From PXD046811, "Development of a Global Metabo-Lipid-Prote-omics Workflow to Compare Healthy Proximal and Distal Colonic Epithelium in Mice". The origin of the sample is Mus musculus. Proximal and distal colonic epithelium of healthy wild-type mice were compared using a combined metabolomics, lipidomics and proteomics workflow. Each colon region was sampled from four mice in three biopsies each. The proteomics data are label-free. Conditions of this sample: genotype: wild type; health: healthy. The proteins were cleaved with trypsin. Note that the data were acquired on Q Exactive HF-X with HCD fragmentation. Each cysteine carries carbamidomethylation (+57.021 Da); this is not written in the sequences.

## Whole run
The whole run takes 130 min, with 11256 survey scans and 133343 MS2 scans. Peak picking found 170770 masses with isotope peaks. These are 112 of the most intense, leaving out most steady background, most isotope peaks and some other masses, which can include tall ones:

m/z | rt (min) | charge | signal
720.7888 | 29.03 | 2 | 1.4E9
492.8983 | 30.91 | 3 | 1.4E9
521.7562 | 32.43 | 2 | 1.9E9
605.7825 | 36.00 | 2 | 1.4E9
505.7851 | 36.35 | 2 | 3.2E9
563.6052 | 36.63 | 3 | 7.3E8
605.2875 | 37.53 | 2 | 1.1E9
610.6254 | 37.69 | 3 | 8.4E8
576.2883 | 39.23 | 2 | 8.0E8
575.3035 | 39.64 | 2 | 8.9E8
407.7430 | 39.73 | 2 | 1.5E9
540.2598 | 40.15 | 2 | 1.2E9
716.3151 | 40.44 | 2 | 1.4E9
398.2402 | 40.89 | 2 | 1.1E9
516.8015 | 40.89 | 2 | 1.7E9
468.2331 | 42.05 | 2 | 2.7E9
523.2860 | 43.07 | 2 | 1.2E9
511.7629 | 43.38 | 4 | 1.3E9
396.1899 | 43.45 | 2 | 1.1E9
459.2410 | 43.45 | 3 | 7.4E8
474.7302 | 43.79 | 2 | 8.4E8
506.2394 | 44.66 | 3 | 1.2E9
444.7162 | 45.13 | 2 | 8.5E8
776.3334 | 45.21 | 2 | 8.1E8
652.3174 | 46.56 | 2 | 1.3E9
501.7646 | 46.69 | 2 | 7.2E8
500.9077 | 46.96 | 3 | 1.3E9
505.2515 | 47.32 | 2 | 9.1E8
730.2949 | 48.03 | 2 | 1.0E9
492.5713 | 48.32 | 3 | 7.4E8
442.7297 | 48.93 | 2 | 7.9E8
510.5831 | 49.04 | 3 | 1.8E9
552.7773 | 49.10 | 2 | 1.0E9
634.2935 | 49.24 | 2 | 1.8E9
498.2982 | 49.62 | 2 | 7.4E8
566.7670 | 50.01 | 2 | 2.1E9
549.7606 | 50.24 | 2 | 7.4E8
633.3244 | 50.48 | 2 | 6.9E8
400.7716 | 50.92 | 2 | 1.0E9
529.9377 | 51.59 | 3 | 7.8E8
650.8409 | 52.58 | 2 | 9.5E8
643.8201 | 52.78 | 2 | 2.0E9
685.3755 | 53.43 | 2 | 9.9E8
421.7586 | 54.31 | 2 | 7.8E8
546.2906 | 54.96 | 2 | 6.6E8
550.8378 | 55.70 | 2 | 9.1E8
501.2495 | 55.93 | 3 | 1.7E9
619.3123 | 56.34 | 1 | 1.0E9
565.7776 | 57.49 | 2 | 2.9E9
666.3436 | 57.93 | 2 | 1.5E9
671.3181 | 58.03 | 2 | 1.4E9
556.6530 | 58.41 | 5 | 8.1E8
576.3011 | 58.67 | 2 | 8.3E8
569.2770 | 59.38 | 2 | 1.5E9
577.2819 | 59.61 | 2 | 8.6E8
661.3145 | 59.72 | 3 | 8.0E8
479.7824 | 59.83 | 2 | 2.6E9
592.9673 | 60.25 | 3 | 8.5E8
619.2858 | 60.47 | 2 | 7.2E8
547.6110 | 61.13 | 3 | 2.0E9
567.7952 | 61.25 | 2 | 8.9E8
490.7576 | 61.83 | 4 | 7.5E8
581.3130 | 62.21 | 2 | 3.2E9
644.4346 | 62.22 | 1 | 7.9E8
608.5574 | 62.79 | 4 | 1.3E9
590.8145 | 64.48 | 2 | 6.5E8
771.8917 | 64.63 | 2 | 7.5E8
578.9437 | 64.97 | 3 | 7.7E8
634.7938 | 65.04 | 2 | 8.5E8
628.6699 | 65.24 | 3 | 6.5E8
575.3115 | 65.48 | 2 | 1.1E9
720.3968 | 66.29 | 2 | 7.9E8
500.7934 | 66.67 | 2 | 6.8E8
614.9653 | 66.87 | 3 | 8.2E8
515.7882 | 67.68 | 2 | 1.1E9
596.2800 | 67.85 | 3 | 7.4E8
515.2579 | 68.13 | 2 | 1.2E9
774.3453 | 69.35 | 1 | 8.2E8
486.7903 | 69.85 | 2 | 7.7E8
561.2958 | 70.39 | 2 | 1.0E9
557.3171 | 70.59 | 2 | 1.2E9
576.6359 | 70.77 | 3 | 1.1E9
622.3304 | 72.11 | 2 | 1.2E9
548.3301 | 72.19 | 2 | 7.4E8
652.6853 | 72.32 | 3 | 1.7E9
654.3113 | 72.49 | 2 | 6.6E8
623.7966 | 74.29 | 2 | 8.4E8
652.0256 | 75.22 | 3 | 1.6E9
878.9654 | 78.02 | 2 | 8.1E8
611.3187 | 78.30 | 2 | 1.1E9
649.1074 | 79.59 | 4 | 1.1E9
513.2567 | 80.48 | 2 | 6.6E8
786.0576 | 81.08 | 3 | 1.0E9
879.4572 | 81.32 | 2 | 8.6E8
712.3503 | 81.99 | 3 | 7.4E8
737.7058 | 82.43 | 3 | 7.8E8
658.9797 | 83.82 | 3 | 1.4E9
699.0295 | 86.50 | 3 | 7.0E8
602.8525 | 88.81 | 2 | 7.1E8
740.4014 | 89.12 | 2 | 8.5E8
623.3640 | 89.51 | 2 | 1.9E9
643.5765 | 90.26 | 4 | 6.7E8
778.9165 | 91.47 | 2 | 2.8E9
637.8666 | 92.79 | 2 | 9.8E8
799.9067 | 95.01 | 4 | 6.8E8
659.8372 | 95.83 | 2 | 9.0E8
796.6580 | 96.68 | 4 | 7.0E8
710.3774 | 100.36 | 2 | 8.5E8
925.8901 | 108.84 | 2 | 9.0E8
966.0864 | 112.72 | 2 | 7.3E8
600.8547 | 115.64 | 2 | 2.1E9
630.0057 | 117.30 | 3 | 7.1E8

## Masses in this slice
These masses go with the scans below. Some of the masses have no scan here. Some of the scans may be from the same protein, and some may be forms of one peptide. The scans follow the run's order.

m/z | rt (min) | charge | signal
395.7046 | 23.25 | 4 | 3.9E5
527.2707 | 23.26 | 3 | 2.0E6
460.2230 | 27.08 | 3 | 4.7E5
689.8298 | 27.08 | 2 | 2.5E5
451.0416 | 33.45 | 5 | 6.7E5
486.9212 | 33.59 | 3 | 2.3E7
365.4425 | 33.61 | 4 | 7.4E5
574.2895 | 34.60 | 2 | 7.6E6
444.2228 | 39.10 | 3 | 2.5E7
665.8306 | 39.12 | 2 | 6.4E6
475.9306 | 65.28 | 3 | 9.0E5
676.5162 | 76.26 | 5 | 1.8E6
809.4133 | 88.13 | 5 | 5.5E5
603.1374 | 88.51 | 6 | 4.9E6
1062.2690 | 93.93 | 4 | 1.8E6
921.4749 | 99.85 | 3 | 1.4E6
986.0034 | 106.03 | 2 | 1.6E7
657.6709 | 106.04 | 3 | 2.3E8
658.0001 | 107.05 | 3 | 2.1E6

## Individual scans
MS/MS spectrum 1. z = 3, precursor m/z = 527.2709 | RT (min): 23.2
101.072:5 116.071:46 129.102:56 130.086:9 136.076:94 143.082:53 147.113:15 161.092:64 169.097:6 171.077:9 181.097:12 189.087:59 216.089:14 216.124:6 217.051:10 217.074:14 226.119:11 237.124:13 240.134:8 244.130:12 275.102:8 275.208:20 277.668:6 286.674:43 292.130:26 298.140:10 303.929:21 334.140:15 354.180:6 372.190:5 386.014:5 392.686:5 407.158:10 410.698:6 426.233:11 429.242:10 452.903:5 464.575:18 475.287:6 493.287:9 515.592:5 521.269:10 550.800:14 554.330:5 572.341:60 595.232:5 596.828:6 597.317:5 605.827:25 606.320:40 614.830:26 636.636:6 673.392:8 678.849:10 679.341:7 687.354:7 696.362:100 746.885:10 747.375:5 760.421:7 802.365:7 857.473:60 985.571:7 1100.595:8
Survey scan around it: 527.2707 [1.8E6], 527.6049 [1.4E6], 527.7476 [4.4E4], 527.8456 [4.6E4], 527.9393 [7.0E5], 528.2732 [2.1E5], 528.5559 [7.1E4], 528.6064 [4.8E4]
Peak annotations: {"Q immonium": 101.07, "y1-H2O": 129.10, "y1-NH3": 130.09, "Y immonium": 136.08, "y1": 147.11, "a2": 161.09, "int(PA)": 169.10, "b2-H2O": 171.08, "b2": 189.09, "int(DK)": 244.13, "y2": 275.21, "y5-H2O++": 277.67, "y5++": 286.67, "int(YQ)": 292.13, "int(PAE)": 298.14, "b3-H2O": 334.14, "int(QDK)": 372.19, "int(YQD)": 407.16, "b7++": 410.70, "int(PAEK)": 426.23, "y8++": 429.24, "y12+++": 464.58, "y4": 475.29, "y9++": 493.29, "p-H2O+++": 521.27, "y10++": 550.80, "y5-H2O": 554.33, "y5": 572.34, "b5": 595.23, "y11-H2O++": 605.83, "y11-NH3++": 606.32, "y11++": 614.83, "y6": 673.39, "y12-H2O++": 687.35, "y12++": 696.36, "y13++": 746.89, "y7": 760.42, "y8": 857.47, "y9": 985.57, "y10": 1100.60}
Peptide call: STYQDKPSTPAEKK [firm]

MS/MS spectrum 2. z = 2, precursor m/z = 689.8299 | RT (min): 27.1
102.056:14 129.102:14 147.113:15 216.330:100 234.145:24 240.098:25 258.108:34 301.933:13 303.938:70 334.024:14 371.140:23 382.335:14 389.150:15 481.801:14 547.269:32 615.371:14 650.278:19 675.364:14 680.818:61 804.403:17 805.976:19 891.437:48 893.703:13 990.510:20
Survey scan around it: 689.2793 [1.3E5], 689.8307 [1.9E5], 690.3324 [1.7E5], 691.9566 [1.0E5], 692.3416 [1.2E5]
Peak annotations: {"a1": 102.06, "y1-H2O": 129.10, "y1": 147.11, "y2": 234.15, "b2-H2O": 240.10, "b2": 258.11, "b3-H2O": 371.14, "b3": 389.15, "y5": 547.27, "y6": 675.36, "p-H2O++": 680.82, "y7": 804.40, "y8": 891.44, "y9": 990.51}
Peptide call: EQMVSEKPSESK [firm]

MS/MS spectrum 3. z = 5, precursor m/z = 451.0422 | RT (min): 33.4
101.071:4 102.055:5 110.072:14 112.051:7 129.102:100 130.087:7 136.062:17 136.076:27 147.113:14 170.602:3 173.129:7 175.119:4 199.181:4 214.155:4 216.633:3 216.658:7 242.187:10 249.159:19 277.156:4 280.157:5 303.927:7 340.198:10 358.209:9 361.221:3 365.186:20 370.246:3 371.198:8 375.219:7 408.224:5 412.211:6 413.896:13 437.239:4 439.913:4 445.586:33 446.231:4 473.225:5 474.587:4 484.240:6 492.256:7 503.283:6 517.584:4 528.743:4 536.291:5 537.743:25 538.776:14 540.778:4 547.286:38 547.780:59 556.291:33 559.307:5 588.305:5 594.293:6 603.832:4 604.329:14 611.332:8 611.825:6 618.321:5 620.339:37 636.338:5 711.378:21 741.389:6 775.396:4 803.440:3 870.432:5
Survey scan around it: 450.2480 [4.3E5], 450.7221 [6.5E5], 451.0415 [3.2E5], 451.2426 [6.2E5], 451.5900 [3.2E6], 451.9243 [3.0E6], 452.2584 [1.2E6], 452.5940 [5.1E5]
Peak annotations: {"Q immonium": 101.07, "E immonium": 102.06, "H immonium": 110.07, "y1-H2O": 129.10, "y1-NH3": 130.09, "y1": 147.11, "b4-H2O++": 170.60, "b4-H2O": 340.20, "b4": 358.21, "y14+++": 474.59, "y10-NH3++": 484.24, "y18+++": 594.29, "y14++": 711.38, "y15++": 775.40}
Peptide call: KAASLGSSQPSRPHVGEAATATK [tentative]
Probably co-isolated: LKQIEHTLNEK, 3+, precursor 451.59. Ions: b2 242.19, b3 370.25, y4 503.28, y5 604.33, y6 741.39, y7 870.43

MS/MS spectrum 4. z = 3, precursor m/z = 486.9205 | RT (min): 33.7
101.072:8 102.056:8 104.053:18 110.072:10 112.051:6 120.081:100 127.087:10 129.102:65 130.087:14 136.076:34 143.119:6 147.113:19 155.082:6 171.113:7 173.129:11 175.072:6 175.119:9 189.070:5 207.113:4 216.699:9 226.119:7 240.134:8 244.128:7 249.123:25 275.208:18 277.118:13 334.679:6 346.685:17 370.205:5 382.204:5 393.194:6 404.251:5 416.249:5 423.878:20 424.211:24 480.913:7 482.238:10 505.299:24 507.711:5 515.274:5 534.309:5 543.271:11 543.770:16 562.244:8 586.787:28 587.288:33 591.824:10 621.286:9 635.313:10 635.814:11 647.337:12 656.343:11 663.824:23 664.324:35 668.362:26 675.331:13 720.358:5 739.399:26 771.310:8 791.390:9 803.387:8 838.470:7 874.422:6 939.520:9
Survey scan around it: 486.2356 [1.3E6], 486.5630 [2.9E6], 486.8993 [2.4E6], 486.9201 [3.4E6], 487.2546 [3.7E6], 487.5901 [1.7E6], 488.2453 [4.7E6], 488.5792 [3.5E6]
Peak annotations: {"E immonium": 102.06, "F immonium": 120.08, "y1-H2O": 129.10, "y1-NH3": 130.09, "Y immonium": 136.08, "int(VA-CO)": 143.12, "y1": 147.11, "int(VA)": 171.11, "int(DK)": 244.13, "a2": 249.12, "y2": 275.21, "b2": 277.12, "y6++": 370.21, "y3": 404.25, "p-H2O+++": 480.91, "y4": 505.30, "y9++": 534.31, "y10++": 591.82, "b5": 621.29, "y11-H2O++": 647.34, "y11++": 656.34, "y5": 668.36, "b6": 720.36, "y6": 739.40, "b7": 791.39, "y7": 838.47, "y8": 939.52}
Peptide call: FEDKTVAYTEKK [firm]

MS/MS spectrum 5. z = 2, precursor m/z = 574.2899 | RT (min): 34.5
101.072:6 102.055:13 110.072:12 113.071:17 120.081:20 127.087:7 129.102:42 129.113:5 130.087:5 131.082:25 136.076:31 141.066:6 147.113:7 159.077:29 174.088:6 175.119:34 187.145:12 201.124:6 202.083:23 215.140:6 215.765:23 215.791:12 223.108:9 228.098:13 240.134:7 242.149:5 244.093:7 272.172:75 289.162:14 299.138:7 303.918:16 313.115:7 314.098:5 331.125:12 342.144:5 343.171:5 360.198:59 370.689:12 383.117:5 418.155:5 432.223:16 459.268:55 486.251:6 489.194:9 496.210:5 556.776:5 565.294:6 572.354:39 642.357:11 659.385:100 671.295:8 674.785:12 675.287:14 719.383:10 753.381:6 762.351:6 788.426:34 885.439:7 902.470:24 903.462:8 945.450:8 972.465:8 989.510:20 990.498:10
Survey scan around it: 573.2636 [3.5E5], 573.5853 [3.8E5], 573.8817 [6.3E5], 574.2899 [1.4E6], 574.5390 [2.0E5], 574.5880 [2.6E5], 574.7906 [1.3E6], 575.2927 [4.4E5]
Peak annotations: {"E immonium": 102.06, "R immonium": 129.11, "a2": 131.08, "b2-H2O": 141.07, "b2": 159.08, "int(SN-CO)": 174.09, "y1": 175.12, "int(SL)": 201.12, "int(SN)": 202.08, "b3-H2O": 228.10, "int(NE)": 244.09, "y2": 289.16, "int(SNE-H2O)": 313.12, "int(SNE)": 331.13, "b4-H2O": 342.14, "y3-NH3": 343.17, "y3": 360.20, "int(SSNE)": 418.16, "y4": 459.27, "y9-H2O++": 486.25, "b5": 489.19, "y5": 572.35, "y6-NH3": 642.36, "y6": 659.39, "b7-H2O": 671.30, "y7": 788.43, "y8-NH3": 885.44, "y8": 902.47, "y9": 989.51}
Peptide call: ASSNESLVANR [firm]

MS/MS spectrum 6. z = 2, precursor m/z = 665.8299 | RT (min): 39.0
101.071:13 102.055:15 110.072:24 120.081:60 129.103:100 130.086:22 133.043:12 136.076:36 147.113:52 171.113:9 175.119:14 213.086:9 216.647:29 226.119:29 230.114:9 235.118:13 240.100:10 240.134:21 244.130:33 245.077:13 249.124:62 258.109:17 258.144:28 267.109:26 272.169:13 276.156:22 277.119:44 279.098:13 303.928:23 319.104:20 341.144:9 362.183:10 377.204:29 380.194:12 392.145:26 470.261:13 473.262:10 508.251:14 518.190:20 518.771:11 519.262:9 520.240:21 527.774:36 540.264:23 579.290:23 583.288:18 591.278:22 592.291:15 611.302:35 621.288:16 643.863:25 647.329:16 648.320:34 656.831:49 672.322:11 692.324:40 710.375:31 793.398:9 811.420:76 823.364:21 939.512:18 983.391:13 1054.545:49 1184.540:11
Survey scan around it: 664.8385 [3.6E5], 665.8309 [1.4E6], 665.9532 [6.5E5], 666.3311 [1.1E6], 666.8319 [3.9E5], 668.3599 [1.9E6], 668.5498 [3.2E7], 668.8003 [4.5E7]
Compared with scan 4, this peptide measures about 128.09 Da lighter. The peaks in common include scan 4's b2, b5 and y1. Shifted by that mass: that scan's y3 to 276.16 (y2 here), y4 to 377.20 (y3 here), y5 to 540.26 (y4 here), y6 to 611.30 (y5 here), y7 to 710.38 (y6 here).
Peak annotations: {"E immonium": 102.06, "F immonium": 120.08, "y1-H2O": 129.10, "y1-NH3": 130.09, "Y immonium": 136.08, "y1": 147.11, "int(VA)": 171.11, "int(DK)": 244.13, "int(ED)": 245.08, "a2": 249.12, "y2-H2O": 258.14, "y2": 276.16, "b2": 277.12, "y3": 377.20, "b3": 392.15, "y8++": 470.26, "y9-H2O++": 518.77, "y9-NH3++": 519.26, "b4": 520.24, "y9++": 527.77, "y4": 540.26, "y10-H2O++": 583.29, "y10++": 592.29, "y5": 611.30, "b5": 621.29, "p-H2O++": 656.83, "y6": 710.38, "y7": 811.42, "y8": 939.51, "y9": 1054.55, "b10": 1184.54}
Peptide call: FEDKTVAYTEK [firm]

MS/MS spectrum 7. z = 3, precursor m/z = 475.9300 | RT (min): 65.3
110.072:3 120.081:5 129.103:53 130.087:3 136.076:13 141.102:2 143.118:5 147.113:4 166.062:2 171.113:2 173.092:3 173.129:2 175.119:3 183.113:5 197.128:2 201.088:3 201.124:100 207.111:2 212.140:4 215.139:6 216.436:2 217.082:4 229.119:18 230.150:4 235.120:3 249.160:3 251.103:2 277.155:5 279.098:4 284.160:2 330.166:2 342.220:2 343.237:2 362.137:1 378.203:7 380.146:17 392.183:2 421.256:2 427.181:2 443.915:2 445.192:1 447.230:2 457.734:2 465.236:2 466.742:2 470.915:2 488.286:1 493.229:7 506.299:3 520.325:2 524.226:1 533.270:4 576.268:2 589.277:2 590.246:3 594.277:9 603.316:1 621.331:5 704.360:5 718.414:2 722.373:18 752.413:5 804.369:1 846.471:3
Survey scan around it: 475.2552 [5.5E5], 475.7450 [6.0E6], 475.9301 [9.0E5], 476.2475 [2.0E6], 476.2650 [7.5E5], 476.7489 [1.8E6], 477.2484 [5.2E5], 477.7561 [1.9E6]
Peak annotations: none made
Peptide call: none found

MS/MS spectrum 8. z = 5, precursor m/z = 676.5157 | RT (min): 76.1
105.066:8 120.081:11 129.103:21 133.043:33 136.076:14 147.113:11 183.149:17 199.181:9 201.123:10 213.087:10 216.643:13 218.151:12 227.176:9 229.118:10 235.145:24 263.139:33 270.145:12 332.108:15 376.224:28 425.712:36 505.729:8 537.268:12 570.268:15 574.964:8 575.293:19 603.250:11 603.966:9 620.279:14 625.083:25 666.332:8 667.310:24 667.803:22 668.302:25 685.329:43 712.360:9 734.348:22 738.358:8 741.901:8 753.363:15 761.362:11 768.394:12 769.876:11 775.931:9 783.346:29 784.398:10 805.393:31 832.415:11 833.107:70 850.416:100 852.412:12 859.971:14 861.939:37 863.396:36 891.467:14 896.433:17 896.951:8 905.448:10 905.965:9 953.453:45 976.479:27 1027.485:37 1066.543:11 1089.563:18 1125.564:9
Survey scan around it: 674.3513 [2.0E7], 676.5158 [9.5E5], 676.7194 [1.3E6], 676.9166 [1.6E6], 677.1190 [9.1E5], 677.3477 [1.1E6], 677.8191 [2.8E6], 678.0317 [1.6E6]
Peak annotations: {"y1-H2O": 129.10, "C(cam) immonium": 133.04, "y1": 147.11, "b4-H2O++": 235.15, "int(SED)": 332.11, "y8++": 425.71, "y9++": 505.73, "b14+++": 537.27, "b15+++": 574.96, "b16+++": 603.97, "y6": 666.33, "b18+++": 685.33, "b12++": 712.36, "y7": 753.36, "b20+++": 761.36, "b13++": 769.88, "b14++": 805.39, "y8-H2O": 832.42, "y8": 850.42, "b15++": 861.94, "b16-H2O++": 896.43, "b16-NH3++": 896.95, "b16++": 905.45, "b18++": 1027.49}
Peptide call: KTEKPDQDRDPIDALSEDLDSCPSTTETSK [good]

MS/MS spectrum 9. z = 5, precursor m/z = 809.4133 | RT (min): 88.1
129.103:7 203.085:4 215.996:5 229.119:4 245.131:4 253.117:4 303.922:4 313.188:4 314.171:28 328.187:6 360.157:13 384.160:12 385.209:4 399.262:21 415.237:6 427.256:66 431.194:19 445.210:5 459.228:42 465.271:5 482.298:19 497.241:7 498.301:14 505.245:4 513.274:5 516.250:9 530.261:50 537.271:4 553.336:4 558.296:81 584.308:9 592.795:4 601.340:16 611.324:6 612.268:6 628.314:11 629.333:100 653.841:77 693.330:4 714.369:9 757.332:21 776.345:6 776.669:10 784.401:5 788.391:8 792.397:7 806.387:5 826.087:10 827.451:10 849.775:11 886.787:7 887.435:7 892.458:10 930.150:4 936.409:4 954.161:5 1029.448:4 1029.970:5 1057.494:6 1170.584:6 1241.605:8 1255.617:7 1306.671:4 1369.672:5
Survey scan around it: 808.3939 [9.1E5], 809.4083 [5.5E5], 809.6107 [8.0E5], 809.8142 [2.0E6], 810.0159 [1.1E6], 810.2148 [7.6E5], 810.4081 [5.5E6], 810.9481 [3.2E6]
Peak annotations: {"y1-H2O": 129.10, "y9++": 513.27, "b10++": 592.80, "b11++": 628.31, "y12++": 653.84, "b6": 714.37, "b14++": 784.40, "y22+++": 788.39, "y23+++": 826.09, "b7": 827.45, "y24+++": 849.78, "y25+++": 892.46, "y26+++": 930.15, "b11": 1255.62, "y12": 1306.67}
Peptide call: KVEEEVINDQALQALSDSLGTRQPDPPSHVSQAEQVK [good]

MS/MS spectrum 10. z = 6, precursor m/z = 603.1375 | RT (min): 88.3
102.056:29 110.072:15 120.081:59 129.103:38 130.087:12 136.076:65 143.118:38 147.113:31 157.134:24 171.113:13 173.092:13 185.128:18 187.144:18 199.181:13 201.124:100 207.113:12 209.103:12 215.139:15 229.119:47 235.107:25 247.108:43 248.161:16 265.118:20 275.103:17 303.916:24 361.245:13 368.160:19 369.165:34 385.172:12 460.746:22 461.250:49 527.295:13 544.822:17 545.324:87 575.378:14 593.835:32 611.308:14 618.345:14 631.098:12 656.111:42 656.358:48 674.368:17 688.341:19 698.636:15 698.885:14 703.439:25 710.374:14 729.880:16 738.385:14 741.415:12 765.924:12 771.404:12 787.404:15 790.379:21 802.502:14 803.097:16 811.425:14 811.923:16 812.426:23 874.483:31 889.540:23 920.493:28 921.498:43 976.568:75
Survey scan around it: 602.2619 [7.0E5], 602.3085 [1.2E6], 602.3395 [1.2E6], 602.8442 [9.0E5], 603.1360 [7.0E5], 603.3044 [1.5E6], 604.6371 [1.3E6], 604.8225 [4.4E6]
Compared with scan 6, this peptide measures about 2283.14 Da heavier. The peaks in common include that scan's y1, y5, y6 and y7.
Peak annotations: {"a1": 102.06, "H immonium": 110.07, "F immonium": 120.08, "y1-H2O": 129.10, "y1-NH3": 130.09, "Y immonium": 136.08, "y1": 147.11, "a2": 265.12, "b2-H2O": 275.10, "y8-H2O++": 461.25, "y5": 611.31, "y6": 710.37, "y12++": 729.88, "y20+++": 803.10, "y7": 811.43, "y22+++": 874.48, "y8-H2O": 921.50}
Peptide call: EYDDNGEGITIFRPLHLANKFEDKTVAYTEK [tentative]
Probably co-isolated: DLSSVQTLLTK, 2+, precursor 602.84. Ions: b2 229.12, y2 248.16, y3 361.25, y5 575.38, y6 703.44, y7 802.50, y8 889.54, y9 976.57

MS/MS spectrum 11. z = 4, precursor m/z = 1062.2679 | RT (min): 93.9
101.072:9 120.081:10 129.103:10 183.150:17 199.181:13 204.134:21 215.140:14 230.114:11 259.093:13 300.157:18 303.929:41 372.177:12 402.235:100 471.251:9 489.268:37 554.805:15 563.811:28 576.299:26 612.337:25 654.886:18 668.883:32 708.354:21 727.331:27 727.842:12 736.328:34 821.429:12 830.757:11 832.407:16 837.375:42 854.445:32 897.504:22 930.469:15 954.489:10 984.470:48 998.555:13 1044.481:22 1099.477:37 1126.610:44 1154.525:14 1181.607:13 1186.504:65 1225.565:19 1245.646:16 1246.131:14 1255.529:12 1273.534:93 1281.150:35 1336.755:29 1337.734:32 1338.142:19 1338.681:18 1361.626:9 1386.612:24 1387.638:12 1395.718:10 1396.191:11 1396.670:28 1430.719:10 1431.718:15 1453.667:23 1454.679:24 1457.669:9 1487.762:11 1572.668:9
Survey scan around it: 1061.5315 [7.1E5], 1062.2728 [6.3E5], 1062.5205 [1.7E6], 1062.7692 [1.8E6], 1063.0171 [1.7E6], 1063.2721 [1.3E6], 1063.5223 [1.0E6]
Peak annotations: {"Q immonium": 101.07, "F immonium": 120.08, "y1-H2O": 129.10, "a2": 199.18, "y2": 204.13, "int(IT)": 215.14, "int(TQ)": 230.11, "int(EGI)": 300.16, "y4": 402.24, "y5-H2O": 471.25, "y5": 489.27, "b10-H2O++": 554.81, "b10++": 563.81, "y6": 576.30, "b11++": 612.34, "b12++": 668.88, "y7": 736.33, "b23+++": 830.76, "y8": 837.38, "b24+++": 854.45, "b8": 897.50, "b26+++": 930.47, "b9": 998.56, "y10": 1099.48, "b10": 1126.61, "b22++": 1181.61, "y11": 1186.50, "b23++": 1245.65, "y12-H2O": 1255.53, "y12": 1273.53, "b24++": 1281.15, "b12": 1336.76, "y13": 1386.61, "b27++": 1430.72, "y14": 1457.67, "y15": 1572.67}
Peptide call: LLEKNEGITQPLPDSPKPMGTDQAIDALSSDFTCSSPTGK [firm]

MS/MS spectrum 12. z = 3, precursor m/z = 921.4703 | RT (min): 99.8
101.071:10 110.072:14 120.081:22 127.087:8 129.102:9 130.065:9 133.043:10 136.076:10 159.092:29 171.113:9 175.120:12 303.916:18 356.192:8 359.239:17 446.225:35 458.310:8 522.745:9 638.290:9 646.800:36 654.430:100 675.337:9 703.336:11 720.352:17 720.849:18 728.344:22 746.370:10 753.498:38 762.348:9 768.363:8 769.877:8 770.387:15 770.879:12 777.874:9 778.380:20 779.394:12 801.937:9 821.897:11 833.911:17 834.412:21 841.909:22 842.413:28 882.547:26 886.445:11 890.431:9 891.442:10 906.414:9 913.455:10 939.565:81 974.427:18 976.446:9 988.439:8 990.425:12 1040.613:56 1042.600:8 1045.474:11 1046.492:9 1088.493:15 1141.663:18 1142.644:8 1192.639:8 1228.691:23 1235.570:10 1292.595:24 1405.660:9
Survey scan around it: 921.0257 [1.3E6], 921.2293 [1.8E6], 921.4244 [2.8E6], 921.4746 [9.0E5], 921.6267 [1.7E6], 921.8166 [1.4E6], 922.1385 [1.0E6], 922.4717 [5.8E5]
Peak annotations: {"H immonium": 110.07, "F immonium": 120.08, "int(GL)": 171.11, "y1": 175.12, "y3": 359.24, "y4": 458.31, "b11-NH3++": 638.29, "b11++": 646.80, "y6": 654.43, "b12++": 703.34, "y7": 753.50, "y8": 882.55, "b7": 886.45, "y9": 939.57, "y10": 1040.61, "b19-NH3++": 1046.49, "b9": 1088.49, "y11": 1141.66, "y12": 1228.69, "b10": 1235.57, "b11": 1292.60, "b12": 1405.66}
Peptide call: K(carb)TFSHELSDFGLESTTGEVPVVAIR [tentative]; or (carb)-KTFSHELSDFGLESTTGEVPVVAIR [speculative]
Same sequence; the site is what is uncertain.

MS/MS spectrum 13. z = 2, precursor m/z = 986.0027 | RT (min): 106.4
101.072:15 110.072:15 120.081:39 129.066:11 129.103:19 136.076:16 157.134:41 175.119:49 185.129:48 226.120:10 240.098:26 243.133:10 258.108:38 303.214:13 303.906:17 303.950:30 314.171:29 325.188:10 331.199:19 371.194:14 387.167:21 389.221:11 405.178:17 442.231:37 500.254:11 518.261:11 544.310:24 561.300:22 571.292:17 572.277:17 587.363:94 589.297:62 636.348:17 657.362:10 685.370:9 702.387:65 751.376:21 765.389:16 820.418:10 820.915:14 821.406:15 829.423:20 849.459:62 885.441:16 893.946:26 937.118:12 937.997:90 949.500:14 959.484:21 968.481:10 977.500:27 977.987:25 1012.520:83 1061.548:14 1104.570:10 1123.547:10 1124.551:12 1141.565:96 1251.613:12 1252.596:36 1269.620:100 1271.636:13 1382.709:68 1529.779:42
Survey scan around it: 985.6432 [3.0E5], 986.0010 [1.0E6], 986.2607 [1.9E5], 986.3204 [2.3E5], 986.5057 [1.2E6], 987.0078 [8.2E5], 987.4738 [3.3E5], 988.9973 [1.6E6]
Peak annotations: {"Q immonium": 101.07, "F immonium": 120.08, "Y immonium": 136.08, "a2": 157.13, "y1": 175.12, "b2": 185.13, "int(EQ-H2O)": 240.10, "int(LE)": 243.13, "int(EQ)": 258.11, "y2": 303.21, "b3": 314.17, "int(LEQ)": 371.19, "int(EQF-H2O)": 387.17, "int(QFL)": 389.22, "int(EQF)": 405.18, "b4": 442.23, "int(LEQF)": 518.26, "a5": 561.30, "y9++": 571.29, "b5-NH3": 572.28, "y5": 587.36, "b5": 589.30, "y6-NH3": 685.37, "b6": 702.39, "y12++": 765.39, "y13-H2O++": 820.42, "y13-NH3++": 820.92, "y13++": 829.42, "y7": 849.46, "y14++": 893.95, "b8": 959.48, "y8": 1012.52, "y9-H2O": 1123.55, "y9-H2O 13C": 1124.55, "y9": 1141.57, "b10-H2O": 1251.61, "b10-NH3": 1252.60, "b10": 1269.62, "y11": 1382.71, "y12": 1529.78}
Peptide call: ALEQFLQEYFDGNLKR [firm]

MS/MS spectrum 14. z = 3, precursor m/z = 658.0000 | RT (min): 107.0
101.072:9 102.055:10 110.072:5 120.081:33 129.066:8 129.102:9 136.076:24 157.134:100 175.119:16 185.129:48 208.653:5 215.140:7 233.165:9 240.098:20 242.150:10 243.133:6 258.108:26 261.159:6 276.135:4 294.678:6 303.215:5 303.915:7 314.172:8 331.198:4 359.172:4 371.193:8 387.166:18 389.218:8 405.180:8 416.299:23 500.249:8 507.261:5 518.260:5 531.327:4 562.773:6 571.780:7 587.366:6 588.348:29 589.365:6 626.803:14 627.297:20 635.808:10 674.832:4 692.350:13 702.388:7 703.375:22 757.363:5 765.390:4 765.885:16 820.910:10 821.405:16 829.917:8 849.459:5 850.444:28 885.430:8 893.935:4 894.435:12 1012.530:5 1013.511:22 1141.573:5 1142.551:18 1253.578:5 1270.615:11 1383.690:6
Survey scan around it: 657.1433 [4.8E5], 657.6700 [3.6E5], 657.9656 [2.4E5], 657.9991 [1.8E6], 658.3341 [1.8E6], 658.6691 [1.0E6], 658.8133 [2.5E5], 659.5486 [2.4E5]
Compared with scan 13, the neutral mass is about 0.99 Da heavier. Recurring here: that scan's b2, b3, b6, y1 and y2. Shifted by that mass, divided by the ion's charge: that scan's y5 to 588.35, y7 to 850.44, y8 to 1013.51, y9 to 1142.55, y9++ to 571.78.
Peak annotations: {"Q immonium": 101.07, "E immonium": 102.06, "F immonium": 120.08, "Y immonium": 136.08, "a2": 157.13, "y1": 175.12, "b2": 185.13, "y3++": 208.65, "int(LE-CO)": 215.14, "int(FL-CO)": 233.17, "int(EQ-H2O)": 240.10, "int(LQ)": 242.15, "int(LE)": 243.13, "int(EQ)": 258.11, "int(FL)": 261.16, "int(QF)": 276.14, "y5++": 294.68, "y2": 303.22, "b3": 314.17, "int(LEQ)": 371.19, "int(EQF-H2O)": 387.17, "int(QFL)": 389.22, "int(EQF)": 405.18, "y3": 416.30, "y8++": 507.26, "int(LEQF)": 518.26, "y4": 531.33, "y9-H2O++": 562.77, "y9++": 571.78, "y5": 588.35, "y10-H2O++": 626.80, "y10-NH3++": 627.30, "y10++": 635.81, "y11++": 692.35, "b6": 702.39, "y6": 703.38, "y12++": 765.89, "y13-H2O++": 820.91, "y13-NH3++": 821.41, "y13++": 829.92, "y7": 850.44, "y14-H2O++": 885.43, "y14++": 894.44, "y8": 1013.51, "y9": 1142.55, "y10-NH3": 1253.58, "y10": 1270.62, "y11": 1383.69}
Peptide call: ALEQFLQEYFDGN(deam)LKR [firm]

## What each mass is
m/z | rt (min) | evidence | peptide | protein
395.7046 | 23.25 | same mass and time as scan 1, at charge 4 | STYQDKPSTPAEKK | Cast
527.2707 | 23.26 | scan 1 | STYQDKPSTPAEKK | Cast
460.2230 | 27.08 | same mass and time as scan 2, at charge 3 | EQMVSEKPSESK | Cast
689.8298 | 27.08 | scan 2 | EQMVSEKPSESK | Cast
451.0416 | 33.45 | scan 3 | KAASLGSSQPSRPHVGEAATATK (uncertain) | Cast, if the peptide is right
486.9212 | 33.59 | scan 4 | FEDKTVAYTEKK | Pdia3
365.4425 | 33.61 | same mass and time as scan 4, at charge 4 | FEDKTVAYTEKK | Pdia3
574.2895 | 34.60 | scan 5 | ASSNESLVANR | Tmpo
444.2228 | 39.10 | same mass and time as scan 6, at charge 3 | FEDKTVAYTEK | Pdia3
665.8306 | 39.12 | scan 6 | FEDKTVAYTEK | Pdia3
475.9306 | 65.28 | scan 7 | unlabelled | -
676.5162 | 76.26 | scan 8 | KTEKPDQDRDPIDALSEDLDSCPSTTETSK | Cast
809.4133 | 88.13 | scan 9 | KVEEEVINDQALQALSDSLGTRQPDPPSHVSQAEQVK | Cast
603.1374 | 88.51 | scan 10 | EYDDNGEGITIFRPLHLANKFEDKTVAYTEK (uncertain) | Pdia3, if the peptide is right
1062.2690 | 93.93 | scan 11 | LLEKNEGITQPLPDSPKPMGTDQAIDALSSDFTCSSPTGK | Cast
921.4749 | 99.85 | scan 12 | K(carb)TFSHELSDFGLESTTGEVPVVAIR (uncertain) | Pdia3, if the peptide is right
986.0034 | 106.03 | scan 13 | ALEQFLQEYFDGNLKR | Pdia3
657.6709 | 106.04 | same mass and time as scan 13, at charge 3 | ALEQFLQEYFDGNLKR | Pdia3
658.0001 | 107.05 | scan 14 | ALEQFLQEYFDGN(deam)LKR | Pdia3

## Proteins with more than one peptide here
- Scans 1, 2, 8, 9 and 11: 5 peptides of Calpastatin (Cast, P51125). These scans cover residues 167-178, 289-328, 360-396, 459-472 and 715-744 of its 788 residues. Scan 3 may belong here too.
- Scans 4, 6, 13 and 14: 3 peptides of Protein disulfide-isomerase A3 (Pdia3, P27773). These scans cover residues 215-226 and 348-363 of its 505 residues. Scans 10 and 12 may belong here too.